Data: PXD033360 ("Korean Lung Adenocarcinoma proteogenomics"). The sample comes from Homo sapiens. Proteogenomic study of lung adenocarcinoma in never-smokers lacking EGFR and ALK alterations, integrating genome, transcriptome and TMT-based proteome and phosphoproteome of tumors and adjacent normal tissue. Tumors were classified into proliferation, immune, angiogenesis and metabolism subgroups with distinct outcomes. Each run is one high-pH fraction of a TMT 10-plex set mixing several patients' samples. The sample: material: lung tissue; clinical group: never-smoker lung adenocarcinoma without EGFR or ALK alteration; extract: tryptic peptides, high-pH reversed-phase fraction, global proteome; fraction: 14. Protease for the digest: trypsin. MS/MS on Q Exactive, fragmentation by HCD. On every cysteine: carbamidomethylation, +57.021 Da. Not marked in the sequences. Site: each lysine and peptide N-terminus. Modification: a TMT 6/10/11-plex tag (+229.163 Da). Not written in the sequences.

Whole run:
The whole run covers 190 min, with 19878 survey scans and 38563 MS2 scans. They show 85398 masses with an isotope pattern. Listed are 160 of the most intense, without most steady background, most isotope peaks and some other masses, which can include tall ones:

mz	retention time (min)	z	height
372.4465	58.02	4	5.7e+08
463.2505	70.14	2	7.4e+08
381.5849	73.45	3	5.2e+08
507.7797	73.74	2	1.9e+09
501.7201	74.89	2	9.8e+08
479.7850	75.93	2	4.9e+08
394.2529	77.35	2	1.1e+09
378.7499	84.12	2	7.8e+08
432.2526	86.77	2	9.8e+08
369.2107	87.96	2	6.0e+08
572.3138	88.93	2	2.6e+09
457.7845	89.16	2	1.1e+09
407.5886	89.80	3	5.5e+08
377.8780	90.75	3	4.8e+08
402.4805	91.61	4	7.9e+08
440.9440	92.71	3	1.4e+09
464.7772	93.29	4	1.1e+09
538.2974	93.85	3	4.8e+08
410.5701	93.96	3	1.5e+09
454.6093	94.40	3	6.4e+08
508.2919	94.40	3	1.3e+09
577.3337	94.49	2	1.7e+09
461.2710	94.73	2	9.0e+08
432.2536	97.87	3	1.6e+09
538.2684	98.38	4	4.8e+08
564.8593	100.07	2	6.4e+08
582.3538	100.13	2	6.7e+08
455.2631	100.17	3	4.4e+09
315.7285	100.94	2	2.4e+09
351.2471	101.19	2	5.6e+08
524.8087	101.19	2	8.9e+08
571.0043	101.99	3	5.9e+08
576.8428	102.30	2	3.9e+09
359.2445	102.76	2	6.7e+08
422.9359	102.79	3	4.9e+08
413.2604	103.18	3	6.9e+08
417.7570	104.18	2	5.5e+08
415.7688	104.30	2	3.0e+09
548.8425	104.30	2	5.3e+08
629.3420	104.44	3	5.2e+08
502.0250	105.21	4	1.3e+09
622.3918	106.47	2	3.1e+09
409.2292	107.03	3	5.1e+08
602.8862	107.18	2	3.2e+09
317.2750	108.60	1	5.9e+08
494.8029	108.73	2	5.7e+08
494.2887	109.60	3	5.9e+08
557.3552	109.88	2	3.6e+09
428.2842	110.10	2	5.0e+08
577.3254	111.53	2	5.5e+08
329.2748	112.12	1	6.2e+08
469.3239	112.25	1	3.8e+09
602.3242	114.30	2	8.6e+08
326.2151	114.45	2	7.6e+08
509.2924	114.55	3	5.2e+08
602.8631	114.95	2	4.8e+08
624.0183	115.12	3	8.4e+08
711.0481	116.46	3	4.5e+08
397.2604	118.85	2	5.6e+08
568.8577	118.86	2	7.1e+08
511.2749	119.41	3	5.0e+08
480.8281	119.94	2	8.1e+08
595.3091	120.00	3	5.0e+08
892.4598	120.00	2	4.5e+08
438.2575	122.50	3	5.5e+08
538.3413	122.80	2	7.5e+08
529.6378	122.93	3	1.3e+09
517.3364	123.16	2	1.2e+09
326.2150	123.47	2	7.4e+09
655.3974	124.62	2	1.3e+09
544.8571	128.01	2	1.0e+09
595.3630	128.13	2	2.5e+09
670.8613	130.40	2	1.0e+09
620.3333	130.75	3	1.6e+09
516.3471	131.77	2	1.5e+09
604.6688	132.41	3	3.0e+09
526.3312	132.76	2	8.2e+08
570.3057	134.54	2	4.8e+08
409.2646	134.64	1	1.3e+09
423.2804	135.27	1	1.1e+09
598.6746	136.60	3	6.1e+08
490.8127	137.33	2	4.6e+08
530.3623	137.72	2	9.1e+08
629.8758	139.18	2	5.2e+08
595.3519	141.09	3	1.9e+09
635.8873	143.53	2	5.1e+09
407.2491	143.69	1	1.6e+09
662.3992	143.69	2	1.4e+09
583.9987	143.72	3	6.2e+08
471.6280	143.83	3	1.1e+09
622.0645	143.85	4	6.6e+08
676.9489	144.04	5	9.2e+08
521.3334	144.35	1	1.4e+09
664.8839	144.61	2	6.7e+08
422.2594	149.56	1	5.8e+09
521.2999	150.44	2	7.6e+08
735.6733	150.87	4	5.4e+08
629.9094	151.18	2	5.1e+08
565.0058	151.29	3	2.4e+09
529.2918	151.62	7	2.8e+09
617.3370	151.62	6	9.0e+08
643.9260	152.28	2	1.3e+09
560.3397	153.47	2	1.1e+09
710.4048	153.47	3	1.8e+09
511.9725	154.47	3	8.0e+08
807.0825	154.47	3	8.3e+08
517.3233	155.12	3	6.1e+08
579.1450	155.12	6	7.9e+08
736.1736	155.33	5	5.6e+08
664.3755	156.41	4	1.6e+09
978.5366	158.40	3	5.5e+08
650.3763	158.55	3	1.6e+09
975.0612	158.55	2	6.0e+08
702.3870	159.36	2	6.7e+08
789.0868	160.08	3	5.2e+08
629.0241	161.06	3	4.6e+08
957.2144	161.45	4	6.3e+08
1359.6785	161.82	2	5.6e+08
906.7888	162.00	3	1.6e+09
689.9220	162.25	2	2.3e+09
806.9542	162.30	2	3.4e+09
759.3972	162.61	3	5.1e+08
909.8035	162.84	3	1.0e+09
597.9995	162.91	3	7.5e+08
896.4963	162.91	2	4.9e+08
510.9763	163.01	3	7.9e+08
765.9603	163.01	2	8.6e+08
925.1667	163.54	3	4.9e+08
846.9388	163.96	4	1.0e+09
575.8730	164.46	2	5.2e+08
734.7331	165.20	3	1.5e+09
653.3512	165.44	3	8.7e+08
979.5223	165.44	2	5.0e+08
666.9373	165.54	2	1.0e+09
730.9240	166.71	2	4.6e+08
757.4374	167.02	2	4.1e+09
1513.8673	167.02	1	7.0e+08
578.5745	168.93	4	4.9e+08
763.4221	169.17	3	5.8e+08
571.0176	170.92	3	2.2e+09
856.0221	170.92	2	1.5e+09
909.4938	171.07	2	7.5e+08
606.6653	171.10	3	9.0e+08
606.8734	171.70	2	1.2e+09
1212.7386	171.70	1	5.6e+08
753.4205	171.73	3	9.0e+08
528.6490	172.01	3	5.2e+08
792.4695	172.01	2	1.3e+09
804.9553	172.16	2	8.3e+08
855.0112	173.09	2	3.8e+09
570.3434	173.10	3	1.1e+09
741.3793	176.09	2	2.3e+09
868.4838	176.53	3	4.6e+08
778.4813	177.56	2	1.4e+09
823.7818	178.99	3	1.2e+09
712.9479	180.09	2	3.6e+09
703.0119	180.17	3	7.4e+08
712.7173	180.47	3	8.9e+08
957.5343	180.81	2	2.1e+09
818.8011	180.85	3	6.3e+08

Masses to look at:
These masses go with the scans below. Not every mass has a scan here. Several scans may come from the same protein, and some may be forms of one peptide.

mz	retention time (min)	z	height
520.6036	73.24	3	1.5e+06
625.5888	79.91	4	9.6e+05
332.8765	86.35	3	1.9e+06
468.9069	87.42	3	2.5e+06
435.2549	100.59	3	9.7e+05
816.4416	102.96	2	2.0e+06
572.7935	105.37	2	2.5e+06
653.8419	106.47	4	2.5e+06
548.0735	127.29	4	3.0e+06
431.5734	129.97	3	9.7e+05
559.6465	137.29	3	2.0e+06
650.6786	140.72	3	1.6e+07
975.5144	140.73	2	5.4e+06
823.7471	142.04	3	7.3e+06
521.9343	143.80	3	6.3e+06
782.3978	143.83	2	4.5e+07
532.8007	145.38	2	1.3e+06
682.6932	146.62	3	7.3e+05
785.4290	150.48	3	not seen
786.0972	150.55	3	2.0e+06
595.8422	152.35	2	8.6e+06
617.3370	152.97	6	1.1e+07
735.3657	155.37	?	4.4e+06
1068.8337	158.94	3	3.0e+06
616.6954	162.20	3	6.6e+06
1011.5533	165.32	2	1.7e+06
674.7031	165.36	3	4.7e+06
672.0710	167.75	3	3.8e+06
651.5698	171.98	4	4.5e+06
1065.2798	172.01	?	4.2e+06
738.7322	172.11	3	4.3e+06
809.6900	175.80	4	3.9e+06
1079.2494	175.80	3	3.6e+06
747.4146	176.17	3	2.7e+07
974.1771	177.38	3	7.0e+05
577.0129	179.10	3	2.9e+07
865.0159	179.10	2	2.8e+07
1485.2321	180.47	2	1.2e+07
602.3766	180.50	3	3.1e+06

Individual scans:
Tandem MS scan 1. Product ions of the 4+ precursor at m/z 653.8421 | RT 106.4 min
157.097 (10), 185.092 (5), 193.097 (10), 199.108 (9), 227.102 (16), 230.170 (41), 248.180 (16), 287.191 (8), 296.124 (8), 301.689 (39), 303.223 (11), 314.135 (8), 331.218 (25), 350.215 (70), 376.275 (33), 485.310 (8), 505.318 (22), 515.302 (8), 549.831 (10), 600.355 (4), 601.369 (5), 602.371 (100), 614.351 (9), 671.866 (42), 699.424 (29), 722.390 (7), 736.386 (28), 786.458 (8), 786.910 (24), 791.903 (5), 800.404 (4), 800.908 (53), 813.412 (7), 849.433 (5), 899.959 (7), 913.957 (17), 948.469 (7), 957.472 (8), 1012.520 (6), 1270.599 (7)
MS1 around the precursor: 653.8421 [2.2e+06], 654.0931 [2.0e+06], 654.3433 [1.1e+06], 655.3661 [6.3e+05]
Peptide matches: {"TPSPKEEDEEPESPPEK": "near certain, 99%"}
Peak assignments: int(PS-CO) (157.097) | int(PS) (185.092) | int(EP-CO) (199.108) | int(EP) (227.102) | intact tag (230.170) | int(PES-H2O) (296.124) | y3(2+) (301.689) | a1 (303.223) | int(PES) (314.135) | b1 (331.218) | y4(2+) (350.215) | y1 (376.275) | b5(2+) (485.310) | y2 (505.318) | b3 (515.302) | b6(2+) (549.831) | y3 (602.371) | b7(2+) (614.351) | b8(2+) (671.866) | y4 (699.424) | b9(2+) (736.386) | y5 (786.458) | b10-H2O(2+) (791.903) | b10(2+) (800.908) | b11(2+) (849.433) | b12(2+) (913.957) | b13-H2O(2+) (948.469) | b13(2+) (957.472)

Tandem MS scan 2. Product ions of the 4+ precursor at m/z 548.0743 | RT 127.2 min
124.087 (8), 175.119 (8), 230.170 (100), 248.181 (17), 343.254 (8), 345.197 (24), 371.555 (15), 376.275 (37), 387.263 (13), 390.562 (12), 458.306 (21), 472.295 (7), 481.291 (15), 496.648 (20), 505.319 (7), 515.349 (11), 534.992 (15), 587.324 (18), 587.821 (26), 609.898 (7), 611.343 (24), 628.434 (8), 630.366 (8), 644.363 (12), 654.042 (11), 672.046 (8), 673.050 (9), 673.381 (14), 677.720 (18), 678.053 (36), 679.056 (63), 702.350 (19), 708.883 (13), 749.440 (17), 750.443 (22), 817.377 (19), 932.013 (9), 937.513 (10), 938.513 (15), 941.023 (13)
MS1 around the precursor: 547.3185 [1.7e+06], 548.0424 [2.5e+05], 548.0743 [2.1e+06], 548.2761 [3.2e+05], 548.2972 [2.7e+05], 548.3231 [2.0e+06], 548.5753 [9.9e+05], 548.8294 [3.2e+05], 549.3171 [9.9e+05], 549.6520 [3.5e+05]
Peptide matches: none found

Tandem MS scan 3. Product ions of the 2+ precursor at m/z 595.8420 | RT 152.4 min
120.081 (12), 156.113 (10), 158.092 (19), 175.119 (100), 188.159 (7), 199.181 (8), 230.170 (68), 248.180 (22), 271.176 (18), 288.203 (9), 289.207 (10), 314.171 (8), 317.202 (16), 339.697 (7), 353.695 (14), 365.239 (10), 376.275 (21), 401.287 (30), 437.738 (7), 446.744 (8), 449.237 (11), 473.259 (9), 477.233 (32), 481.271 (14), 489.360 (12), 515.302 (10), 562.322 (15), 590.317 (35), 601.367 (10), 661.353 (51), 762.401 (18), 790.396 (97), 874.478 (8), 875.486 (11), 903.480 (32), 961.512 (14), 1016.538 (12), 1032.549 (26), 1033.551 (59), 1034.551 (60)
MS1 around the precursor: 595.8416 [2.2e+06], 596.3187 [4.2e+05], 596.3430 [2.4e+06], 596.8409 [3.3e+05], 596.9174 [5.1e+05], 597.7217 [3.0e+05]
Peptide matches: {"SCLAELLR": "near certain, 99%"}
Peak assignments: y1-NH3 (158.092) | y1 (175.119) | intact tag (230.170) | y2-NH3 (271.176) | y2 (288.203) | a1 (289.207) | int(LAE) (314.171) | b1 (317.202) | y3 (401.287) | a2 (449.237) | b2 (477.233) | a3 (562.322) | b3 (590.317) | y5 (601.367) | b4 (661.353) | a5 (762.401) | b5 (790.396) | y7 (874.478) | a6 (875.486) | b6 (903.480)

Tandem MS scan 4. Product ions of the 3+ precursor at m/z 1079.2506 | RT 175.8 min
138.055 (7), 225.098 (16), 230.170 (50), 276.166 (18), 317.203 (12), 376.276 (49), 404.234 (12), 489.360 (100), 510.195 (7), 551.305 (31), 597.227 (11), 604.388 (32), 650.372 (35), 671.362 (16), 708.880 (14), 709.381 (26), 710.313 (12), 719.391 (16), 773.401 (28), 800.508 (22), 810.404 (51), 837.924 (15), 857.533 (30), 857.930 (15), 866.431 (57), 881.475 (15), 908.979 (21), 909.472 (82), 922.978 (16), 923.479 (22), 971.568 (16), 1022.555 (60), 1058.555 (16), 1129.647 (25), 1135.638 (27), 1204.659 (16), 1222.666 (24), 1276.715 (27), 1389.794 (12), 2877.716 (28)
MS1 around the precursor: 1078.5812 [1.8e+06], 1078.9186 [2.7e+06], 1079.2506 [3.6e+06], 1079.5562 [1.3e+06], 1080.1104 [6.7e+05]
Peptide matches: {"SSFVCVLLSHGEEGIIFGTNGPVDLK via the M+2 peak": "near certain, 99%"}
Peak assignments: int(SH) (225.098) | intact tag (230.170) | b1 (317.203) | y1 (376.276) | b2 (404.234) | y2 (489.360) | b3 (551.305) | y3 (604.388) | b4 (650.372) | b10-H2O(2+) (671.362) | b11(2+) (708.880) | b11(2+) 13C (709.381) | b12(2+) (773.401) | y5 (800.508) | b5 (810.404) | b13(2+) (837.924) | y6 (857.533) | b14(2+) (866.431) | a6 (881.475) | b6 (909.472) | b15(2+) (922.978) | b15(2+) 13C (923.479) | y7 (971.568) | b7 (1022.555) | y9 (1129.647) | b8 (1135.638) | b9-H2O (1204.659) | b9 (1222.666) | y10 (1276.715) | y11 (1389.794)

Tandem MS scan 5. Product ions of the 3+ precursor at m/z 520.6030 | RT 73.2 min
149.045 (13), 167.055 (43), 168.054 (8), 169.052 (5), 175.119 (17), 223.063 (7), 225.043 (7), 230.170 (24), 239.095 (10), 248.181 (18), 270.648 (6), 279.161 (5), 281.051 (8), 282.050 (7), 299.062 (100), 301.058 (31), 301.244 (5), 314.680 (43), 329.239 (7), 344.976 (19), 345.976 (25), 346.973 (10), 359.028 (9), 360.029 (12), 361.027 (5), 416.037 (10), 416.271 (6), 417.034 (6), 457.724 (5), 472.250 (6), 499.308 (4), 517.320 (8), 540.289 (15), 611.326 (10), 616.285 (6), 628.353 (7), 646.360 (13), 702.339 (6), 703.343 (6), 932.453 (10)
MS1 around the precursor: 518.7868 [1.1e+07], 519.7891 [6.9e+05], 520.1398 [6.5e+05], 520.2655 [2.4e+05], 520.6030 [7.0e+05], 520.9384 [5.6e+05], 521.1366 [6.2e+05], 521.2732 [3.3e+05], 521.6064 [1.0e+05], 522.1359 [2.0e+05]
Peptide matches: {"VSTENGDAPRER": "near certain, 99%"}
Peak assignments: y1 (175.119) | intact tag (230.170) | y4-NH3(2+) (270.648) | y4(2+) (279.161) | a1 (301.244) | y5(2+) (314.680) | b1 (329.239) | b2 (416.271) | y8(2+) (457.724) | b3-H2O (499.308) | b3 (517.320) | y4-NH3 (540.289) | y5-NH3 (611.326) | y11(2+) (616.285) | y5 (628.353) | b4 (646.360) | b7 (932.453)

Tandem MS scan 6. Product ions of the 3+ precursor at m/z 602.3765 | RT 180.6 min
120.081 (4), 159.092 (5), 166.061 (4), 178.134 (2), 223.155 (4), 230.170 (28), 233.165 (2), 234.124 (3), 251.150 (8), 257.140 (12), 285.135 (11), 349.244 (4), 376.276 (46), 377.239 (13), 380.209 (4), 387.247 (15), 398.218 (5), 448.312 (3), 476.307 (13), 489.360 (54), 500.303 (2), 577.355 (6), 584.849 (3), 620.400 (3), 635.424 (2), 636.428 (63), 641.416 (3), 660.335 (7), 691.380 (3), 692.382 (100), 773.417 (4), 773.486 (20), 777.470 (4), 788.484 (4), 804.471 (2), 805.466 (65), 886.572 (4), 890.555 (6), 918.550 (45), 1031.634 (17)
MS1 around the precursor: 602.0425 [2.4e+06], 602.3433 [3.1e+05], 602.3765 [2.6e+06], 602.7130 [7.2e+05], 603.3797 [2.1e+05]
Peptide matches: {"FVTDLLLHFIK via the M+1 peak": "near certain, 99%"}
Peak assignments: imm(F) (120.081) | int(LH-CO) (223.155) | intact tag (230.170) | int(LH) (251.150) | int(HF-CO) (257.140) | int(HF) (285.135) | a1 (349.244) | y1 (376.276) | b1 (377.239) | y4(2+) (387.247) | int(LHF) (398.218) | a2 (448.312) | b2 (476.307) | y2 (489.360) | b3 (577.355) | b8(2+) (584.849) | y3 (636.428) | b4 (692.382) | y4 (773.486) | a5 (777.470) | b5 (805.466) | y5 (886.572) | a6 (890.555) | b6 (918.550) | b7 (1031.634)

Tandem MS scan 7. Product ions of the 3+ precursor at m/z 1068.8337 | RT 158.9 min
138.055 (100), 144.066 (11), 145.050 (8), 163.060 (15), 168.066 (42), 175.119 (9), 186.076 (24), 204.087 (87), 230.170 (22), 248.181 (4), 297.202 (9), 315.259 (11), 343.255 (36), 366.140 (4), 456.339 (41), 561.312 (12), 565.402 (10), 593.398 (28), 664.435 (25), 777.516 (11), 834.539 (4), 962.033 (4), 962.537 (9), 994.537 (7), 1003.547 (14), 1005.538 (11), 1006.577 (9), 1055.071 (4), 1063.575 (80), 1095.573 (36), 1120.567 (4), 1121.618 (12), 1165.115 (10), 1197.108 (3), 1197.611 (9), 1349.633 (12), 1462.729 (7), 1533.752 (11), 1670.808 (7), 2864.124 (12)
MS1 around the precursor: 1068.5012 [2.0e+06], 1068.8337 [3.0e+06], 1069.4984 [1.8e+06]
Peptide matches: {"LLHALGGDDFLGM[Oxidation]LN[Glycan:HexNAc2Hex5]R via the M+1 peak": "very likely, 90%"}
Peak assignments: HexNAc fragment (138.055) | HexNAc fragment (144.066) | HexNAc-2H2O (168.066) | y1 (175.119) | HexNAc-H2O (186.076) | HexNAc (204.087) | intact tag (230.170) | b3(2+) (297.202) | a1 (315.259) | b1 (343.255) | HexHexNAc (366.140) | b2 (456.339) | b9(2+) (561.312) | a3 (565.402) | b3 (593.398) | b4 (664.435) | b5 (777.516) | b6 (834.539) | Y1(2+) (1095.573) | b9 (1121.618) | Y2(2+) (1197.108) | Y2(2+) 13C (1197.611)

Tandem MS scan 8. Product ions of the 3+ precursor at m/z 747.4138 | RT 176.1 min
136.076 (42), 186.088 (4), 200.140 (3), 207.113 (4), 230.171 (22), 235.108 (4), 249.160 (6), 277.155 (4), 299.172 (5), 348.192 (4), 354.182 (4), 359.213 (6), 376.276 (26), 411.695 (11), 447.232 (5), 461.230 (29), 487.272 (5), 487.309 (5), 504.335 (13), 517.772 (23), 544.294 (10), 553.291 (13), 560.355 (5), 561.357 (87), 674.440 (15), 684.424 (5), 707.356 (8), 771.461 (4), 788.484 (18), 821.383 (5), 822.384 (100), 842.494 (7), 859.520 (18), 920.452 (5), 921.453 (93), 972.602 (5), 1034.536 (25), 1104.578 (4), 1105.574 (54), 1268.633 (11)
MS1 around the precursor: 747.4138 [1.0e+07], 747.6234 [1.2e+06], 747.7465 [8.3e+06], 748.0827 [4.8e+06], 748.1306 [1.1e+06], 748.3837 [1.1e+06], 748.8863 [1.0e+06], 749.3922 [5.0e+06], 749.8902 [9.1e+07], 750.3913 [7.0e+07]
Peptide matches: {"EQGYDVIAYLANIGQK": "near certain, 99%"}
Peak assignments: imm(Y) (136.076) | int(QG) (186.088) | int(AY-CO) (207.113) | intact tag (230.171) | int(AY) (235.108) | int(YL-CO) (249.160) | int(YL) (277.155) | int(LAN) (299.172) | int(IAY) (348.192) | b1 (359.213) | y1 (376.276) | b2 (487.272) | y2-NH3 (487.309) | y2 (504.335) | b3 (544.294) | y3 (561.357) | y4 (674.440) | b4 (707.356) | y5-NH3 (771.461) | y5 (788.484) | b5 (822.384) | y6-NH3 (842.494) | y6 (859.520) | b6 (921.453) | y7 (972.602) | b7 (1034.536) | b8 (1105.574) | b9 (1268.633)

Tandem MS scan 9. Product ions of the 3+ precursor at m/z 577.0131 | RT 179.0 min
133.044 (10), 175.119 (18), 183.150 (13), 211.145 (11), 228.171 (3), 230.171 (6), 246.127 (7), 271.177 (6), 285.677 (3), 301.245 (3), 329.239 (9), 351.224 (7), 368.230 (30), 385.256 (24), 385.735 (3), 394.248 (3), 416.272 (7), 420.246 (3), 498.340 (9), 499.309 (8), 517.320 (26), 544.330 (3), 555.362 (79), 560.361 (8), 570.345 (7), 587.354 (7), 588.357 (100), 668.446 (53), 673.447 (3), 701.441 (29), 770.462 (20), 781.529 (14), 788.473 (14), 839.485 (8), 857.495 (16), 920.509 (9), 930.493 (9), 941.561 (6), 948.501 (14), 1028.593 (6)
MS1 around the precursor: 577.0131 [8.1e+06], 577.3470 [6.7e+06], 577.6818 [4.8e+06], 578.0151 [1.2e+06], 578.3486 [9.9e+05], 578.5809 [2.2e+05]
Peptide matches: {"VSTALSCLLGLPLR": "near certain, 99%"}
Peak assignments: imm(C(cam)) (133.044) | y1 (175.119) | int(LP-CO) (183.150) | int(LP) (211.145) | intact tag (230.171) | y2-NH3 (271.177) | a1 (301.245) | b1 (329.239) | y3-NH3 (368.230) | y3 (385.256) | b2 (416.272) | y4 (498.340) | b3-H2O (499.309) | b3 (517.320) | y5 (555.362) | a4 (560.361) | b4-H2O (570.345) | b4 (588.357) | y6 (668.446) | a5 (673.447) | b5 (701.441) | b6-H2O (770.462) | y7 (781.529) | b6 (788.473) | a7 (920.509) | b7-H2O (930.493) | y8 (941.561) | b7 (948.501) | y9 (1028.593)

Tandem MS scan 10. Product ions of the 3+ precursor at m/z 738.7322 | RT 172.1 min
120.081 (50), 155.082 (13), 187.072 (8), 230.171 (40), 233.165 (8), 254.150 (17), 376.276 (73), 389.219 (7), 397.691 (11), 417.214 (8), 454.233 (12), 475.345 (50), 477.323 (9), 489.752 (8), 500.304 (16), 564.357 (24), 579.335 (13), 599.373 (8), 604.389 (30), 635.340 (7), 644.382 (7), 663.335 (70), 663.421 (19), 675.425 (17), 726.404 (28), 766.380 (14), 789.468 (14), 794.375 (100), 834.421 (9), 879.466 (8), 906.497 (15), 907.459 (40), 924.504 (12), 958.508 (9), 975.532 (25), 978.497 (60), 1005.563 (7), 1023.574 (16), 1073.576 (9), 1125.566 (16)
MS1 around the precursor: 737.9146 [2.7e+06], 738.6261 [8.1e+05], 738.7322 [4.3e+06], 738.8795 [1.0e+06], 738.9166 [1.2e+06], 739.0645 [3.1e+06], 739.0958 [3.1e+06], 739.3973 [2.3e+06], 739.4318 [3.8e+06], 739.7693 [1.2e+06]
Peptide matches: {"MTSNMLAFLGENAEVK via the M+1 peak": "near certain, 99%"}
Peak assignments: imm(F) (120.081) | int(GE) (187.072) | intact tag (230.171) | y1 (376.276) | int(AFLG) (389.219) | y2 (475.345) | y3 (604.389) | a4 (635.340) | b4 (663.335) | y4 (675.425) | a5 (766.380) | y5 (789.468) | b5 (794.375) | a6 (879.466) | b6 (907.459) | y7-NH3 (958.508) | y7 (975.532) | b7 (978.497) | b8 (1125.566)

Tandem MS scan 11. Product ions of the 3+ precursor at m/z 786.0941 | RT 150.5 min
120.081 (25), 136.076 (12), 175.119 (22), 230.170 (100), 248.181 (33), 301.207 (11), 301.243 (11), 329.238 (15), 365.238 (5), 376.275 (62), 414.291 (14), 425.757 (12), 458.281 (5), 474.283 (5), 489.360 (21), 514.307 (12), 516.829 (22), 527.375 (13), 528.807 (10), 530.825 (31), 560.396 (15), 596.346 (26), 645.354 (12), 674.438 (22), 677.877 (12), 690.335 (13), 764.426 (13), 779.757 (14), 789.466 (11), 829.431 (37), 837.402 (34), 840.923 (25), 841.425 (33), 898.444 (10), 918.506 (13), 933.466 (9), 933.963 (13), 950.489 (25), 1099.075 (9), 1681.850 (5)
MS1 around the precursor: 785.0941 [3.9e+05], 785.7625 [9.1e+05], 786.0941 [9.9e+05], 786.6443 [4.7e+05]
Peptide matches: {"AIIREN[Deamidated]EFSFEDNAIK via the M+1 peak": "likely, 65%", "AIIRENEFSFEDNAIK via the M+2 peak": "long shot, 25%"}
The extra dalton could be deamidation or an isotope peak.
Peak assignments, assuming the first: imm(F) (120.081) | intact tag (230.170) | b1 (301.207) | y1 (376.275) | b2 (414.291) | y2 (489.360) | b3 (527.375) | y3 (560.396) | y4 (674.438) | precursor-H2O(3+) (779.757) | y5 (789.466) | b12(2+) (841.425) | b13(2+) (898.444) | y6 (918.506) | b14(2+) (933.963)

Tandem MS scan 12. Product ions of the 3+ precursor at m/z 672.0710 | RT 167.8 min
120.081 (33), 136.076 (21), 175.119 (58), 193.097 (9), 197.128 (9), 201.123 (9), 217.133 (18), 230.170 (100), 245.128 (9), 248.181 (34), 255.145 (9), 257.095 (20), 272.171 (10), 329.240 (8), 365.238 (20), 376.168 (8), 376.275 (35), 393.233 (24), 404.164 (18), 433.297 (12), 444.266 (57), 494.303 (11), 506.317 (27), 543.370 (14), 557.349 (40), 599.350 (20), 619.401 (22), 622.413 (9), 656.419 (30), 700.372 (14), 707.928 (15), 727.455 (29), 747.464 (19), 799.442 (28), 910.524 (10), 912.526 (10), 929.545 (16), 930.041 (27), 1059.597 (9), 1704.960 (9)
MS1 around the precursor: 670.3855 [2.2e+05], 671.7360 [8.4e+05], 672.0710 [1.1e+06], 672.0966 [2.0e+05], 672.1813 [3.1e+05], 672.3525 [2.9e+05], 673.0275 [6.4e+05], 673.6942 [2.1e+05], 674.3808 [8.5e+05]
Peptide matches: {"YLLQYFKPVIDR via the M+1 peak": "near certain, 99%"}
Peak assignments: imm(F) (120.081) | imm(Y) (136.076) | y1 (175.119) | intact tag (230.170) | a1 (365.238) | b1 (393.233) | b2 (506.317) | y5 (599.350) | b3 (619.401) | b7(2+) (707.928) | b4 (747.464) | b5 (910.524)

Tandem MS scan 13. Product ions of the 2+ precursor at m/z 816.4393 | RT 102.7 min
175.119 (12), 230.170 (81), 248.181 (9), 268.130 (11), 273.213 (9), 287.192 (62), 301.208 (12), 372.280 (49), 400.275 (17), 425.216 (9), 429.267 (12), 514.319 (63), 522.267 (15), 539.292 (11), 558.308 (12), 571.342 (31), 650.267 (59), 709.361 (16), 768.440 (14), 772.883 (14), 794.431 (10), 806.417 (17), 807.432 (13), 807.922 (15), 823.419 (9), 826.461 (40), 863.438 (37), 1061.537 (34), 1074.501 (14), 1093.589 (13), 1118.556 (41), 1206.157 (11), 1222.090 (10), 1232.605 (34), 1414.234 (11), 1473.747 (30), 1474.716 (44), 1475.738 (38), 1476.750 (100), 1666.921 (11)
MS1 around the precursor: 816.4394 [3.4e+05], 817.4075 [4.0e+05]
Peptide matches: {"GLNGPTGPP[Oxidation]GPP[Oxidation]GPR": "likely, 70%"}
Peak assignments: y1 (175.119) | intact tag (230.170) | int(GPP[Oxidation]) (268.130) | b1 (287.192) | a2 (372.280) | b2 (400.275) | y4-NH3 (425.216) | b3 (514.319) | y5-NH3 (522.267) | y5 (539.292) | b4 (571.342) | y7 (709.361) | y8 (806.417) | precursor-H2O(2+) (807.432) | precursor-NH3(2+) (807.922) | b7 (826.461) | y9 (863.438) | y11 (1061.537) | b10 (1093.589) | y12 (1118.556) | y13 (1232.605)

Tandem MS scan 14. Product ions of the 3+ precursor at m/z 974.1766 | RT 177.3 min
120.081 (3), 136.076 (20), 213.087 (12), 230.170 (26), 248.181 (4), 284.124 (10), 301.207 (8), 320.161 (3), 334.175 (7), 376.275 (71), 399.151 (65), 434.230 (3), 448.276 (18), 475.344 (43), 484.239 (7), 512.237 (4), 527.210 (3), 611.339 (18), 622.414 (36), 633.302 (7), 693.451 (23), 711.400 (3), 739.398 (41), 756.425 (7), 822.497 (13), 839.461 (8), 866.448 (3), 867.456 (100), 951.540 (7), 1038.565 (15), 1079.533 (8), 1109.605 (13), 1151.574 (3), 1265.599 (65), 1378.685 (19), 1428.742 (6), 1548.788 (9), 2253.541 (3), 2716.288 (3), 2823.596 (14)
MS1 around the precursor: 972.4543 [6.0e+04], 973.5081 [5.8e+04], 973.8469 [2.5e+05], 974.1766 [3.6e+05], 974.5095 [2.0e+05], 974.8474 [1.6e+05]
Peptide matches: {"AFYQQPDADIIGYVASEEAFVK via the M+1 peak": "near certain, 99%"}
Peak assignments: imm(F) (120.081) | imm(Y) (136.076) | int(PD) (213.087) | intact tag (230.170) | int(PDA) (284.124) | b1 (301.207) | int(GYV) (320.161) | int(IGY) (334.175) | y1 (376.275) | int(PDAD) (399.151) | b2 (448.276) | y2 (475.344) | int(PDADI) (512.237) | b3 (611.339) | y3 (622.414) | y4 (693.451) | a4 (711.400) | b4 (739.398) | y5 (822.497) | a5 (839.461) | b5 (867.456) | y6 (951.540) | y7 (1038.565) | b7 (1079.533) | y8 (1109.605) | b9 (1265.599) | b10 (1378.685) | b12 (1548.788)

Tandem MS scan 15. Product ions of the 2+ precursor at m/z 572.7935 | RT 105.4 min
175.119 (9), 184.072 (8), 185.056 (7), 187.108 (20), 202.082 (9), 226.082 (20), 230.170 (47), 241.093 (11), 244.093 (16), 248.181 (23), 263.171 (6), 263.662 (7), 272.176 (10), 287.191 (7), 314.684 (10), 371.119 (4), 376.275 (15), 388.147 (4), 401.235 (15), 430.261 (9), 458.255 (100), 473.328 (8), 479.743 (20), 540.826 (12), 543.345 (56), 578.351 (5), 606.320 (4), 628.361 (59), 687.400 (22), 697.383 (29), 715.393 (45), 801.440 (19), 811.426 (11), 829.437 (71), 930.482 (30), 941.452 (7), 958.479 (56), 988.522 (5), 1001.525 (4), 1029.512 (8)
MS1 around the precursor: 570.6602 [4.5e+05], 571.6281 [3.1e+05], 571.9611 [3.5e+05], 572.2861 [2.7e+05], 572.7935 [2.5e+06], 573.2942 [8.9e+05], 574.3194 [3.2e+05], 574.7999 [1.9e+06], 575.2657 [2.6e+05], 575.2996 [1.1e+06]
Peptide matches: {"GNGIGSNEAP": "near certain, 99%"}
Peak assignments: int(SN-H2O) (184.072) | y2 (187.108) | int(SN) (202.082) | int(NE-H2O) (226.082) | intact tag (230.170) | int(NE) (244.093) | b1 (287.191) | int(GSNE) (388.147) | b2 (401.235) | a3 (430.261) | b3 (458.255) | b5 (628.361) | a6 (687.400) | b6-H2O (697.383) | b6 (715.393) | a7 (801.440) | b7-H2O (811.426) | b7 (829.437) | a8 (930.482) | b8-NH3 (941.452) | b8 (958.479) | a9 (1001.525) | b9 (1029.512)

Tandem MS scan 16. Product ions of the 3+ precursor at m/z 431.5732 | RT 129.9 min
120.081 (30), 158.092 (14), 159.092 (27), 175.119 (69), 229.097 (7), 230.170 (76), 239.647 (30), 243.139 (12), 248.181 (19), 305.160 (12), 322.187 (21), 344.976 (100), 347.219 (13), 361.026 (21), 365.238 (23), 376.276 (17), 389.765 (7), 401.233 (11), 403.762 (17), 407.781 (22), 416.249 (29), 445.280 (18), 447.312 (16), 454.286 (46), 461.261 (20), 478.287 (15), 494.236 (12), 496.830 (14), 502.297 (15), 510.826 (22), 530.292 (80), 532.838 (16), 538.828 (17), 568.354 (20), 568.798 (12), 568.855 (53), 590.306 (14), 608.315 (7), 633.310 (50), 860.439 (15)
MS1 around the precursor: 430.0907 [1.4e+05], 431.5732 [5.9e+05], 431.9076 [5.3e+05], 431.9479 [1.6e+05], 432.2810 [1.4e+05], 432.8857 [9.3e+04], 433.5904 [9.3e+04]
Peptide matches: {"WNIGDRFR": "near certain, 99%"}
Peak assignments: imm(F) (120.081) | y1-NH3 (158.092) | imm(W) (159.092) | y1 (175.119) | intact tag (230.170) | y3(2+) (239.647) | y2-NH3 (305.160) | y2 (322.187) | b1 (416.249) | y3-NH3 (461.261) | y3 (478.287) | a2 (502.297) | b2 (530.292) | y5-NH3 (633.310) | y7-NH3 (860.439)

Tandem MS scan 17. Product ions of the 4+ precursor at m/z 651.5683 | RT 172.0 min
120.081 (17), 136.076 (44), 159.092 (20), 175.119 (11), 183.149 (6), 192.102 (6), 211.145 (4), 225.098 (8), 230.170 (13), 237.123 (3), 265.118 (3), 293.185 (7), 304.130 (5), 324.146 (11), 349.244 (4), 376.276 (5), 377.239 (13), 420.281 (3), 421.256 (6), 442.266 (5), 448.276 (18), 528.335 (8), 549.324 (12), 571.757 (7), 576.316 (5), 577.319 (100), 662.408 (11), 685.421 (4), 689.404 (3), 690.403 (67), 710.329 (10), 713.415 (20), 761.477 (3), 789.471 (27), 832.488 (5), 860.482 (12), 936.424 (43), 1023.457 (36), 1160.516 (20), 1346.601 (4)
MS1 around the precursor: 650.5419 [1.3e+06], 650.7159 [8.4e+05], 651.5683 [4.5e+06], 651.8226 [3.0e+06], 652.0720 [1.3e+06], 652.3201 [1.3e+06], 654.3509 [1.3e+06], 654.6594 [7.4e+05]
Peptide matches: {"FAELVYTGFWHSPECEFVR": "near certain, 99%"}
Peak assignments: imm(F) (120.081) | imm(Y) (136.076) | imm(W) (159.092) | y1 (175.119) | int(HS) (225.098) | intact tag (230.170) | int(YT-CO) (237.123) | int(YT) (265.118) | int(WH) (324.146) | a1 (349.244) | b1 (377.239) | a2 (420.281) | y3 (421.256) | b2 (448.276) | a3 (549.324) | y9-H2O(2+) (571.757) | b3 (577.319) | a4 (662.408) | b4 (690.403) | y5 (710.329) | a5 (761.477) | b5 (789.471) | y7 (936.424) | y8 (1023.457) | y9 (1160.516) | y10 (1346.601)

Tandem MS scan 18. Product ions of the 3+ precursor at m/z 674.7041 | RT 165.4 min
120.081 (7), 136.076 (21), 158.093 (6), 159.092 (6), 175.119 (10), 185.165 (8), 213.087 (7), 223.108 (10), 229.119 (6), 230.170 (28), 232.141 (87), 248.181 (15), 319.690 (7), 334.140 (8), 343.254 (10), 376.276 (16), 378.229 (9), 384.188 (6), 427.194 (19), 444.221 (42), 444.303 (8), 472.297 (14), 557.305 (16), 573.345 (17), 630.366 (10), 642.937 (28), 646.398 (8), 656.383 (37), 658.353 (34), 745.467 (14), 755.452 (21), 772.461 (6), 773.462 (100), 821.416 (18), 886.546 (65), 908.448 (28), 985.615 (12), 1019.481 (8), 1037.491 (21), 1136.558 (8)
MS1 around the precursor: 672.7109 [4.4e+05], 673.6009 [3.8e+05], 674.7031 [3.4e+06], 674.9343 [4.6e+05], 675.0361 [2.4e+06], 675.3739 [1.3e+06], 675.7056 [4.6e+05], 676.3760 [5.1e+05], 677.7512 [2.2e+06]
Peptide matches: {"LETTVLVESYTLPDGR": "near certain, 99%"}
Peak assignments: imm(Y) (136.076) | y1-NH3 (158.093) | y1 (175.119) | int(PD) (213.087) | int(VE) (229.119) | intact tag (230.170) | y2 (232.141) | b1 (343.254) | y4-NH3 (427.194) | y4 (444.221) | a2 (444.303) | b2 (472.297) | y5 (557.305) | b3 (573.345) | b4-H2O (656.383) | y6 (658.353) | a5 (745.467) | b5-H2O (755.452) | b5 (773.462) | y7 (821.416) | b6 (886.546) | y8 (908.448) | b7 (985.615) | y9-H2O (1019.481) | y9 (1037.491) | y10 (1136.558)

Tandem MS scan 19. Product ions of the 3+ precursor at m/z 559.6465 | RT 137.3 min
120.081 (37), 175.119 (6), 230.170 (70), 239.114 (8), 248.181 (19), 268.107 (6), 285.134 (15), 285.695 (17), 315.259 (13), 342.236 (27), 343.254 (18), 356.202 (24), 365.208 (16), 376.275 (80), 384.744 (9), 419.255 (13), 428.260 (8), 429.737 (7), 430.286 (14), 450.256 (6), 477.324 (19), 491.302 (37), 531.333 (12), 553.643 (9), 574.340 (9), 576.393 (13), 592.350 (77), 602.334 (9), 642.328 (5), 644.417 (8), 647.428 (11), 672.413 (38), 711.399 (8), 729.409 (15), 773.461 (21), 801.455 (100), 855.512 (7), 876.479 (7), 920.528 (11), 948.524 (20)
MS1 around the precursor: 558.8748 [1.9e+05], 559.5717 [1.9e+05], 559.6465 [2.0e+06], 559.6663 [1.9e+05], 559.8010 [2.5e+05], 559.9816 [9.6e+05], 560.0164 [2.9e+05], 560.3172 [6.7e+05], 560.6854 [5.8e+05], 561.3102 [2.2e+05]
Peptide matches: {"ISELEFHTDK": "near certain, 99%"}
Peak assignments: imm(F) (120.081) | intact tag (230.170) | int(HT) (239.114) | int(FH) (285.134) | a1 (315.259) | b1 (343.254) | y4-H2O(2+) (356.202) | y4(2+) (365.208) | y1 (376.275) | y5-H2O(2+) (429.737) | b2 (430.286) | y2 (491.302) | a3 (531.333) | precursor-H2O(3+) (553.643) | y3-H2O (574.340) | y3 (592.350) | b9-H2O(2+) (642.328) | a4 (644.417) | b4 (672.413) | y4-H2O (711.399) | y4 (729.409) | a5 (773.461) | b5 (801.455) | y5 (876.479) | a6 (920.528) | b6 (948.524)

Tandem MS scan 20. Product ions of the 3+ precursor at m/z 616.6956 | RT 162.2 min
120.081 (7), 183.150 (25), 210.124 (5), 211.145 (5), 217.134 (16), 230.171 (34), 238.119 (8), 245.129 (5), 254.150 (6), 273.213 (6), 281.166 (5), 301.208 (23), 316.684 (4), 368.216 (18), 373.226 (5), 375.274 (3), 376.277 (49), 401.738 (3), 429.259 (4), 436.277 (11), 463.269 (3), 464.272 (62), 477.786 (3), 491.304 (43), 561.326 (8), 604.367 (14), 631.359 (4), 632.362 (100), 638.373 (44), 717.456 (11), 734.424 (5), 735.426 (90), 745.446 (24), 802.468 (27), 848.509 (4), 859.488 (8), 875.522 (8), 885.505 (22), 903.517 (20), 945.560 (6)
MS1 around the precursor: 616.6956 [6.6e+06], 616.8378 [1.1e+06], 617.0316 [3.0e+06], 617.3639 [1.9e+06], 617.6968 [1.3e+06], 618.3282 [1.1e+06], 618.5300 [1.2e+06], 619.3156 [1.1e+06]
Peptide matches: {"AYPAIGTPIPFDK": "near certain, 99%"}
Peak assignments: imm(F) (120.081) | int(PI-CO) (183.150) | int(PI) (211.145) | int(PF-CO) (217.134) | intact tag (230.171) | int(PF) (245.129) | a1 (273.213) | b1 (301.208) | y4(2+) (368.216) | y1 (376.277) | a2 (436.277) | b2 (464.272) | y2 (491.304) | b3 (561.326) | a4 (604.367) | b4 (632.362) | y3 (638.373) | a5 (717.456) | y4 (735.426) | b5 (745.446) | b6 (802.468) | y5 (848.509) | a7 (875.522) | b7-H2O (885.505) | b7 (903.517) | y6 (945.560)

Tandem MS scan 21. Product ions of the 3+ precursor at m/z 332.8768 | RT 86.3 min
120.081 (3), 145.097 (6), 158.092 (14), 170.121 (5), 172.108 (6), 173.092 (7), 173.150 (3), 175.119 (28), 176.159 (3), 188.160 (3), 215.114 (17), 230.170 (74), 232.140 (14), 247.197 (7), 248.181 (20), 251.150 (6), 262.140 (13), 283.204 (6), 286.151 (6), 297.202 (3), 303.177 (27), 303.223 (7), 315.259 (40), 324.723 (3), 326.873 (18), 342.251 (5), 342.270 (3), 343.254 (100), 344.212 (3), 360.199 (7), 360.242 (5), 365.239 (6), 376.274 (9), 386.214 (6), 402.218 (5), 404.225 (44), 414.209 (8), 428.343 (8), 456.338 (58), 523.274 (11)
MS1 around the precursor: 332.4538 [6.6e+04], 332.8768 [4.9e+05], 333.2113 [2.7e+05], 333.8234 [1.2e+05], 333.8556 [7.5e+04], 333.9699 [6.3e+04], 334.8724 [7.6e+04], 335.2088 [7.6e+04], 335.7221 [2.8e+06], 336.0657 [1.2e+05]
Peptide matches: {"LLHTAGR": "toss-up, 50%", "IIHTAGR": "toss-up, 50%"}
Leucine and isoleucine cannot be told apart here.
Peak assignments, assuming the first: int(TA-CO) (145.097) | y1-NH3 (158.092) | int(TA) (173.092) | y1 (175.119) | y2-NH3 (215.114) | intact tag (230.170) | y2 (232.140) | int(LH) (251.150) | y5-H2O(2+) (262.140) | y3-NH3 (286.151) | b3(2+) (297.202) | y3 (303.177) | a1 (315.259) | precursor-H2O(3+) (326.873) | b1 (343.254) | y4-H2O (386.214) | y4 (404.225) | a2 (428.343) | b2 (456.338) | y5-H2O (523.274)

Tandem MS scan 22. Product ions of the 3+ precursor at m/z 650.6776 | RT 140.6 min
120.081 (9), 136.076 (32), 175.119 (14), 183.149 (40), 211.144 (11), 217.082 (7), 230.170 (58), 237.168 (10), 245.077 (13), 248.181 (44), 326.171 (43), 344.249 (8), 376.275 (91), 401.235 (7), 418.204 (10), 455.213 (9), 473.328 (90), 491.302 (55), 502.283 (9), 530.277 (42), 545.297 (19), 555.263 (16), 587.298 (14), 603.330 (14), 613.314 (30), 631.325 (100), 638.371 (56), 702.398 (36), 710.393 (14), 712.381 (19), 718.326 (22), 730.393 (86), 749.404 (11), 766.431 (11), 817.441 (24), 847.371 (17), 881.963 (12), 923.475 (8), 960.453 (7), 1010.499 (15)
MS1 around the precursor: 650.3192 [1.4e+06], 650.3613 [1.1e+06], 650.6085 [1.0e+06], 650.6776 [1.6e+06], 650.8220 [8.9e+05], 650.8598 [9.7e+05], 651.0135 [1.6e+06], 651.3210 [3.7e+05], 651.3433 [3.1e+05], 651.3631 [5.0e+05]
Peptide matches: {"NGETVPIDEQFDK": "near certain, 99%"}
Peak assignments: imm(F) (120.081) | int(PI-CO) (183.149) | int(PI) (211.144) | int(DE-CO) (217.082) | intact tag (230.170) | int(DE) (245.077) | int(PID) (326.171) | y1 (376.275) | b2 (401.235) | int(PIDE) (455.213) | y2 (491.302) | a3 (502.283) | b3 (530.277) | a4 (603.330) | b4-H2O (613.314) | b4 (631.325) | y3 (638.371) | a5 (702.398) | b5-H2O (712.381) | b5 (730.393) | y4-NH3 (749.404) | y4 (766.431) | y6 (1010.499)

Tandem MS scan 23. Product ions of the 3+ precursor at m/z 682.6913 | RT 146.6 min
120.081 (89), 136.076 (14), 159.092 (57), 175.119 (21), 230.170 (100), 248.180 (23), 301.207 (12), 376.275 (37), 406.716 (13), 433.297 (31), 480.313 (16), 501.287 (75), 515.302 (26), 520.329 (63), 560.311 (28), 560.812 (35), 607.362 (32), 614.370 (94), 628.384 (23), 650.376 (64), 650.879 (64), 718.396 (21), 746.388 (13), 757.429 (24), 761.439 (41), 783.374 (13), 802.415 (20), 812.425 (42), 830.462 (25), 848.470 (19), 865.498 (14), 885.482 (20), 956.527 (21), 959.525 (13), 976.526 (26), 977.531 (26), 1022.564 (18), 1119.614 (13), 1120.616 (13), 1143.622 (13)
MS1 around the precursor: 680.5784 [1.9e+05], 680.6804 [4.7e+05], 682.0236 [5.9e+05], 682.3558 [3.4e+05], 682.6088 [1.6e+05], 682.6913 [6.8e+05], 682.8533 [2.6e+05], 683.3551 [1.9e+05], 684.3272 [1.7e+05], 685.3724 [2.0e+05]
Peptide matches: {"AAELFSQWM[Oxidation]ESSGK via the M+1 peak": "very likely, 85%"}
Peak assignments: imm(F) (120.081) | imm(W) (159.092) | intact tag (230.170) | b1 (301.207) | y1 (376.275) | y2 (433.297) | b3 (501.287) | y3 (520.329) | y4 (607.362) | b4 (614.370) | y5-H2O (718.396) | b5 (761.439) | b6-H2O (830.462) | b6 (848.470) | b7 (976.526) | b7 13C (977.531)

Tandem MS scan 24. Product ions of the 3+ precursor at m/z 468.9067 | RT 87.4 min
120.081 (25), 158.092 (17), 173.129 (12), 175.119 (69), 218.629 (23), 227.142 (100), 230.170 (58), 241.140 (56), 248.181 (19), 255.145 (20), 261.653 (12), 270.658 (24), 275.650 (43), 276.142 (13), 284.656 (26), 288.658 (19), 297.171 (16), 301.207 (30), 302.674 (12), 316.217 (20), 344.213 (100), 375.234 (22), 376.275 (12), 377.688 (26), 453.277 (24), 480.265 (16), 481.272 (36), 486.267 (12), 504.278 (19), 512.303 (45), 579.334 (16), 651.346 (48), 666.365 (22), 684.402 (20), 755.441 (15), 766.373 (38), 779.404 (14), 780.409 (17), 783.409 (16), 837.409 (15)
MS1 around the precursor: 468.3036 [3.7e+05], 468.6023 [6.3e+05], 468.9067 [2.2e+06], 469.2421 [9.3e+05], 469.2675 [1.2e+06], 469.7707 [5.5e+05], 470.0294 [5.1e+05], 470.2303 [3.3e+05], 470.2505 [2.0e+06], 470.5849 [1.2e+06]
Peptide matches: {"NHSADFETVR": "near certain, 99%"}
Peak assignments: imm(F) (120.081) | y1-NH3 (158.092) | y1 (175.119) | intact tag (230.170) | b2(2+) (241.140) | b3-H2O(2+) (275.650) | b3-NH3(2+) (276.142) | b3(2+) (284.656) | a1 (316.217) | b1 (344.213) | y3 (375.234) | b5(2+) (377.688) | a2 (453.277) | b2 (481.272) | y4-H2O (486.267) | y4 (504.278) | y5 (651.346) | y6 (766.373) | y7 (837.409)

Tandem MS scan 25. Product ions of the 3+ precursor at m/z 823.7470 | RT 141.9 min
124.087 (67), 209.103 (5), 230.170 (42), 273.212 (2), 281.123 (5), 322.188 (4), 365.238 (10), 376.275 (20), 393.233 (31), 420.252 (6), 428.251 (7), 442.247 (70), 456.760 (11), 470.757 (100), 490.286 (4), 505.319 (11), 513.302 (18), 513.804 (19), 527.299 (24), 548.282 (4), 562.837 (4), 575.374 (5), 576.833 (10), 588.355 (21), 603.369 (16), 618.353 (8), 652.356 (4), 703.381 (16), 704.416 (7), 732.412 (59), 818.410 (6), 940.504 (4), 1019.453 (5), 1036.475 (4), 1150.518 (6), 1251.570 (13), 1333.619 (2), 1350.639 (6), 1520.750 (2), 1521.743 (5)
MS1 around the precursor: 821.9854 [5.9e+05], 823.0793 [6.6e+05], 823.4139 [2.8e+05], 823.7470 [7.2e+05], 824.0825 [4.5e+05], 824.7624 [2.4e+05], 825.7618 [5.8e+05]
Peptide matches: no peptide assigned

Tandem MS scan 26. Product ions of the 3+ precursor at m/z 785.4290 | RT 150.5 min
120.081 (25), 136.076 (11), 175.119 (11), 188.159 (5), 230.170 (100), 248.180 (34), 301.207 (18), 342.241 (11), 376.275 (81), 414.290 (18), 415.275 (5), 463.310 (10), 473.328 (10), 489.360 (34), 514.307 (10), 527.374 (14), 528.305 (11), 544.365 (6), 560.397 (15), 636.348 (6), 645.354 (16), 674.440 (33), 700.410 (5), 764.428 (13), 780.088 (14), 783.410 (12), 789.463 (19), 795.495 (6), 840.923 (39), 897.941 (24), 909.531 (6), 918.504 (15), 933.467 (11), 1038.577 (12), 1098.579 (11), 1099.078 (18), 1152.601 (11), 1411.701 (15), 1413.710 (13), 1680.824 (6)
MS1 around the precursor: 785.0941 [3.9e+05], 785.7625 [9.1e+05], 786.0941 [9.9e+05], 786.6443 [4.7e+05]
Peptide matches: {"AIIRENEFSFEDNAIK": "near certain, 99%"}
Peak assignments: imm(F) (120.081) | intact tag (230.170) | b1 (301.207) | b4(2+) (342.241) | y1 (376.275) | b2 (414.290) | y2 (489.360) | b3 (527.374) | b7(2+) (528.305) | y3 (560.397) | b9-H2O(2+) (636.348) | b9(2+) (645.354) | y4 (674.440) | b11(2+) (783.410) | y5 (789.463) | b5-NH3 (795.495) | b12(2+) (840.923) | b13(2+) (897.941) | b6-NH3 (909.531) | y6 (918.504) | b14(2+) (933.467) | b7-NH3 (1038.577) | y8 (1152.601) | y10-NH3 (1411.701) | b12 (1680.824)

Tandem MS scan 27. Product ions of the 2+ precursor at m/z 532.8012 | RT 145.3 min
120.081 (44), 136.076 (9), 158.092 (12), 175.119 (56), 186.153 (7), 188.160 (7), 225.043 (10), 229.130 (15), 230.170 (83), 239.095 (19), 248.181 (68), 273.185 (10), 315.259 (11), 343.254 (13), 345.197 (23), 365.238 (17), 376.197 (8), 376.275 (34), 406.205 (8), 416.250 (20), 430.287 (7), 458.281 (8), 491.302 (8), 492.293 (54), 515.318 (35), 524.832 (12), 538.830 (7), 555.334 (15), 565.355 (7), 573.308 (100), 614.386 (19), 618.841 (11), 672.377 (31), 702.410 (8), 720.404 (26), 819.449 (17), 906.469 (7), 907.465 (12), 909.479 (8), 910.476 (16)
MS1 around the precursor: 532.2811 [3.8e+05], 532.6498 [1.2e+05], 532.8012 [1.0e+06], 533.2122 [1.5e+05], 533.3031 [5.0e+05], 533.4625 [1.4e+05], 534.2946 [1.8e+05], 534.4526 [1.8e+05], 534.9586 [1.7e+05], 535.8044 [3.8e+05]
Peptide matches: {"DLDVFAR": "near certain, 99%"}
Peak assignments: imm(F) (120.081) | y1-NH3 (158.092) | y1 (175.119) | y2-NH3 (229.130) | intact tag (230.170) | b1 (345.197) | y3-NH3 (376.197) | a2 (430.287) | b2 (458.281) | y4 (492.293) | b3 (573.308) | b4 (672.377) | y6 (720.404) | b5 (819.449)

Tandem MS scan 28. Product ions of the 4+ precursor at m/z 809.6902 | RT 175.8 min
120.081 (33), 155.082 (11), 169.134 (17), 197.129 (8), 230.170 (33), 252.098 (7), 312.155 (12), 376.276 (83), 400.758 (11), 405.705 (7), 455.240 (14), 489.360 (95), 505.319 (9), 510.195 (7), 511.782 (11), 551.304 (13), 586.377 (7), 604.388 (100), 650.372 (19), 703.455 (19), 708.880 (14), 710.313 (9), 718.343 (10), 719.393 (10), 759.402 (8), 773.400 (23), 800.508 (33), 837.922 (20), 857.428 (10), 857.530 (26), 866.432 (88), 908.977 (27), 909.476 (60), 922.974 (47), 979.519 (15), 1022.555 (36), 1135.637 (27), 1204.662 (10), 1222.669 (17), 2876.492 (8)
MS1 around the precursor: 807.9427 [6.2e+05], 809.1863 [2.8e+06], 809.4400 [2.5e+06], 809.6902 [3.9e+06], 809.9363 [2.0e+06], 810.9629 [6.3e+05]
Peptide matches: {"SSFVCVLLSHGEEGIIFGTNGPVDLK via the M+2 peak": "very likely, 95%", "SSFVCVLLSHGEEGIIFGTN[Deamidated]GPVDLK via the M+1 peak": "long shot, 5%"}
The extra dalton could be deamidation or an isotope peak.
Peak assignments, assuming the first: imm(F) (120.081) | int(GP) (155.082) | int(PV-CO) (169.134) | int(PV) (197.129) | intact tag (230.170) | int(PVD) (312.155) | y1 (376.276) | y5(2+) (400.758) | y2 (489.360) | b3 (551.304) | y3-H2O (586.377) | y3 (604.388) | b4 (650.372) | y4 (703.455) | b11(2+) (708.880) | b12(2+) (773.400) | y5 (800.508) | b13(2+) (837.922) | b14-H2O(2+) (857.428) | y6 (857.530) | b14(2+) (866.432) | b6 (909.476) | b15(2+) (922.974) | b16(2+) (979.519) | b7 (1022.555) | b8 (1135.637) | b9-H2O (1204.662) | b9 (1222.669)

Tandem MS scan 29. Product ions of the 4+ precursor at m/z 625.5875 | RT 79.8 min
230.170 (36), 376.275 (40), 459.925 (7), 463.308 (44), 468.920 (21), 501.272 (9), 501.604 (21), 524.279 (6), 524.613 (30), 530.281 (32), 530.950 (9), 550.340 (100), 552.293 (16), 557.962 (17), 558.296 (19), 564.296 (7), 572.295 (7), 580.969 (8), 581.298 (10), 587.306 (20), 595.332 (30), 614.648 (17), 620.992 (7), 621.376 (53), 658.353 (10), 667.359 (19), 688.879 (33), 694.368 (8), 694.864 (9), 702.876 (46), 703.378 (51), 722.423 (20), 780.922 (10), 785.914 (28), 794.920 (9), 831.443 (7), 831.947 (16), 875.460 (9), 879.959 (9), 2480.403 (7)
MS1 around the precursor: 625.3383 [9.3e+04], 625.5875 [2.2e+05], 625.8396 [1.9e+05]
Peptide matches: {"KEDRSDGSAPSTSTASSK via the M+1 peak": "near certain, 99%"}
Peak assignments: intact tag (230.170) | y1 (376.275) | y2 (463.308) | b9(3+) (468.920) | b10(3+) (501.272) | b10(3+) 13C (501.604) | b11(3+) (530.281) | y3 (550.340) | b6(2+) (595.332) | y4 (621.376) | b8-H2O(2+) (658.353) | b8(2+) (667.359) | b9-NH3(2+) (694.368) | b9-NH3(2+) 13C (694.864) | b9(2+) (702.876) | b9(2+) 13C (703.378) | y5 (722.423) | b11-H2O(2+) (785.914) | b11(2+) (794.920) | b13-H2O(2+) (879.959)

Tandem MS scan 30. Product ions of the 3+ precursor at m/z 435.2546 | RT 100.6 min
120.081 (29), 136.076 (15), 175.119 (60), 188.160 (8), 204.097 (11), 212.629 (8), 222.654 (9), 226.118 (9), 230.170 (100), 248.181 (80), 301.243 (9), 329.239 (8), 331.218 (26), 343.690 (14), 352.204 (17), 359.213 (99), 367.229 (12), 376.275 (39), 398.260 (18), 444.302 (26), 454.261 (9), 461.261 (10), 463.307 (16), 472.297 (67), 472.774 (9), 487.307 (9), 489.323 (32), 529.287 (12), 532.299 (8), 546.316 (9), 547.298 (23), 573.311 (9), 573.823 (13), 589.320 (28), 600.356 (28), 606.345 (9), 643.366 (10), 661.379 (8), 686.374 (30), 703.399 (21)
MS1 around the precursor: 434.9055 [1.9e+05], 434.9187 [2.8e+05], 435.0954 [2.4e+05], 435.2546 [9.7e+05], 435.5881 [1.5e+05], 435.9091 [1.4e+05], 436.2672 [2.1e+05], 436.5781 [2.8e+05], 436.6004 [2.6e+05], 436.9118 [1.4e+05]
Peptide matches: {"EIQPGAFRR via the M+1 peak": "near certain, 99%"}
Peak assignments: imm(F) (120.081) | y1 (175.119) | int(QP) (226.118) | intact tag (230.170) | y2 (331.218) | y6-NH3(2+) (343.690) | y6(2+) (352.204) | b1 (359.213) | a2 (444.302) | y3-NH3 (461.261) | b2 (472.297) | y8(2+) (472.774) | int(PGAFR) (529.287) | y4-NH3 (532.299) | y5-NH3 (589.320) | b3 (600.356) | y5 (606.345) | y6-NH3 (686.374) | y6 (703.399)

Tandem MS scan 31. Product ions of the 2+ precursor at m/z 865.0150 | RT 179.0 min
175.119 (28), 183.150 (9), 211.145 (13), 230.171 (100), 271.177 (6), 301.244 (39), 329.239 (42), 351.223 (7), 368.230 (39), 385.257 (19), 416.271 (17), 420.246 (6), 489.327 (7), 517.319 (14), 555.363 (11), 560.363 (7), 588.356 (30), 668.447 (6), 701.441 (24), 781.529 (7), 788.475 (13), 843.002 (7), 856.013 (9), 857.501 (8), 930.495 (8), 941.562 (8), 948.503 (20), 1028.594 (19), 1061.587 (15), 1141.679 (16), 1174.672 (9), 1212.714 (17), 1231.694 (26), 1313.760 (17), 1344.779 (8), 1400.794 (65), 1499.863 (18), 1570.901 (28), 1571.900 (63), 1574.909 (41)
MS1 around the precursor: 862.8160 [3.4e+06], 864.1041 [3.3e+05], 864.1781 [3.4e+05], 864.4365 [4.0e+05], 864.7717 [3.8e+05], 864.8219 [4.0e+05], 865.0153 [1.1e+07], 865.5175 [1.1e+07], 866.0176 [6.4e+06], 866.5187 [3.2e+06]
Same neutral mass as scan 9, in a different charge state and at about the same time. Recurring here: that scan's b7, y1, y3, y5, y6, y7, y8 and y9.
Peptide matches: {"VSTALSCLLGLPLR": "near certain, 99%"}
Peak assignments: y1 (175.119) | int(LP-CO) (183.150) | int(LP) (211.145) | intact tag (230.171) | y2-NH3 (271.177) | a1 (301.244) | b1 (329.239) | y3-NH3 (368.230) | y3 (385.257) | b2 (416.271) | a3 (489.327) | b3 (517.319) | y5 (555.363) | a4 (560.363) | b4 (588.356) | y6 (668.447) | b5 (701.441) | y7 (781.529) | b6 (788.475) | precursor-H2O(2+) (856.013) | b7-H2O (930.495) | y8 (941.562) | b7 (948.503) | y9 (1028.594) | b8 (1061.587) | y10 (1141.679) | b9 (1174.672) | y11 (1212.714) | b10 (1231.694) | y12 (1313.760) | b11 (1344.779) | y13 (1400.794)

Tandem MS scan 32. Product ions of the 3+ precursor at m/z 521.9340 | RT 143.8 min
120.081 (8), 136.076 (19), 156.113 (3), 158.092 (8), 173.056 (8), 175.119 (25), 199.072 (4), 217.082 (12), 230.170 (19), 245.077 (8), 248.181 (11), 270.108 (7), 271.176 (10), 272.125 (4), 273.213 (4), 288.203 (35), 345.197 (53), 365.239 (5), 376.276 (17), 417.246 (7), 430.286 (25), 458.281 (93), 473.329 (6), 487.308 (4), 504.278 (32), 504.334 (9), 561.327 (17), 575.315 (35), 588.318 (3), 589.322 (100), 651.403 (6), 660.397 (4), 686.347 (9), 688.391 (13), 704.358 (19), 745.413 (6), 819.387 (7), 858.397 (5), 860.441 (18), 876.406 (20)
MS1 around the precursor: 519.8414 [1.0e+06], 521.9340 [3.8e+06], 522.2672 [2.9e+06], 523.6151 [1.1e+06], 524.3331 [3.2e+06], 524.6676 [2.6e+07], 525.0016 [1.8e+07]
Peptide matches: {"DLMVGDEASELR": "near certain, 99%"}
Peak assignments: y1-NH3 (158.092) | int(GD) (173.056) | y1 (175.119) | int(SE-H2O) (199.072) | int(SE) (217.082) | intact tag (230.170) | int(DE) (245.077) | y2-NH3 (271.176) | int(VGD) (272.125) | y2 (288.203) | b1 (345.197) | y3 (417.246) | a2 (430.286) | b2 (458.281) | y4 (504.278) | a3 (561.327) | y5 (575.315) | b3 (589.322) | a4 (660.397) | y6-H2O (686.347) | b4 (688.391) | y6 (704.358) | b5 (745.413) | y7 (819.387) | y8-H2O (858.397) | b6 (860.441) | y8 (876.406)

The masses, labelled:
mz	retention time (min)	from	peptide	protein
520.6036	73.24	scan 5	VSTENGDAPRER	ARFGEF2
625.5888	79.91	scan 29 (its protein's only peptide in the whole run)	KEDRSDGSAPSTSTASSK via the M+1 peak	RBM15 (rests on one peptide)
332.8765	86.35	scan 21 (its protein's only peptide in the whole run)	LLHTAGR (I or L uncertain)	LDHD (or a close relative) (rests on one peptide)
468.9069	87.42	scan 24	NHSADFETVR	ACTR2
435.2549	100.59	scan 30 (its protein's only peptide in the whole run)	EIQPGAFRR via the M+1 peak	PXDN (rests on one peptide)
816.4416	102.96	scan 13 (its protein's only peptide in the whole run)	GLNGPTGPP[Oxidation]GPP[Oxidation]GPR (uncertain)	COL10A1, if the peptide is right (rests on one peptide)
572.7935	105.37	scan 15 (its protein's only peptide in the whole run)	GNGIGSNEAP	TRIM29 (rests on one peptide)
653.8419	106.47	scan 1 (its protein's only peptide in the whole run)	TPSPKEEDEEPESPPEK	NUCKS1 (rests on one peptide)
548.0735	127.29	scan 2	unlabelled	-
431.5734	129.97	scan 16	WNIGDRFR	PHIP
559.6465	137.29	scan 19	ISELEFHTDK	PHIP
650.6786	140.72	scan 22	NGETVPIDEQFDK	KIF5B
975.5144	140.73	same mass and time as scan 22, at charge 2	NGETVPIDEQFDK	KIF5B
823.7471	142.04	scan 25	unlabelled	-
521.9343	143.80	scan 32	DLMVGDEASELR	ACTR2
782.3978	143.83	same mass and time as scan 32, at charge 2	DLMVGDEASELR	ACTR2
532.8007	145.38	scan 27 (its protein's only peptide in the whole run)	DLDVFAR	MTHFSD (rests on one peptide)
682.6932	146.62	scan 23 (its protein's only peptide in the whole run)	AAELFSQWM[Oxidation]ESSGK via the M+1 peak	ERAP2 (rests on one peptide)
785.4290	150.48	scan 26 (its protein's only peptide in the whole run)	AIIRENEFSFEDNAIK	CHD3 (rests on one peptide)
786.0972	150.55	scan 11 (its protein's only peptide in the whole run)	AIIREN[Deamidated]EFSFEDNAIK via the M+1 peak (uncertain)	CHD3 (rests on one peptide)
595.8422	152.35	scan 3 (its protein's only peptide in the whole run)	SCLAELLR	AFAP1L2 (rests on one peptide)
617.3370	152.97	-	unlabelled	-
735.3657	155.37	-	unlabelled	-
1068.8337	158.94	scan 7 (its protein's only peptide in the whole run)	LLHALGGDDFLGM[Oxidation]LN[Glycan:HexNAc2Hex5]R via the M+1 peak	PCYOX1 (rests on one peptide)
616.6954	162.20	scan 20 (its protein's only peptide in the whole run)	AYPAIGTPIPFDK	COL10A1 (rests on one peptide)
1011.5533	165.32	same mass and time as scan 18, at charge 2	LETTVLVESYTLPDGR	ACTR2
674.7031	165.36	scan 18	LETTVLVESYTLPDGR	ACTR2
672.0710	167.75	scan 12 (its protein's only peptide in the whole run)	YLLQYFKPVIDR via the M+1 peak	ERAP2 (rests on one peptide)
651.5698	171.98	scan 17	FAELVYTGFWHSPECEFVR	ASS1
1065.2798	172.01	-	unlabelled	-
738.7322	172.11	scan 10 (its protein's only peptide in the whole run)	MTSNMLAFLGENAEVK via the M+1 peak	ERAP2 (rests on one peptide)
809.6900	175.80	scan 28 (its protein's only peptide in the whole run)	SSFVCVLLSHGEEGIIFGTNGPVDLK via the M+2 peak	CASP3 (rests on one peptide)
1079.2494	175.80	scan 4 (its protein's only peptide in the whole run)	SSFVCVLLSHGEEGIIFGTNGPVDLK via the M+2 peak	CASP3 (rests on one peptide)
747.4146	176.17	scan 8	EQGYDVIAYLANIGQK	ASS1
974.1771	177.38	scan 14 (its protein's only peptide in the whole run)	AFYQQPDADIIGYVASEEAFVK via the M+1 peak	CLTB (rests on one peptide)
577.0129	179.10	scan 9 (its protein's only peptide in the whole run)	VSTALSCLLGLPLR	RTCA (rests on one peptide)
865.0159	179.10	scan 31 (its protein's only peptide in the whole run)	VSTALSCLLGLPLR	RTCA (rests on one peptide)
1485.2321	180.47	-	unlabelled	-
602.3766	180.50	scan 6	FVTDLLLHFIK via the M+1 peak	PHIP

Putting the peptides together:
- Scans 6, 16 and 19: 3 peptides of PH-interacting protein (PHIP, Q8WWQ0). These scans cover residues 358-367, 1066-1073 and 1251-1261 of its 1821 residues.
- Scans 8 and 17: 2 peptides of Argininosuccinate synthase (ASS1, P00966). These scans cover residues 26-41 and 317-335 of its 412 residues.
- Scans 10, 12 and 23: 3 peptides of Endoplasmic reticulum aminopeptidase 2 (ERAP2, Q6P179). These scans cover residues 520-535, 725-736 and 770-783 of its 960 residues.
- Scans 18, 24 and 32: 3 peptides of Actin-related protein 2 (ACTR2, P61160). These scans cover residues 54-65, 205-214 and 235-250 of its 394 residues.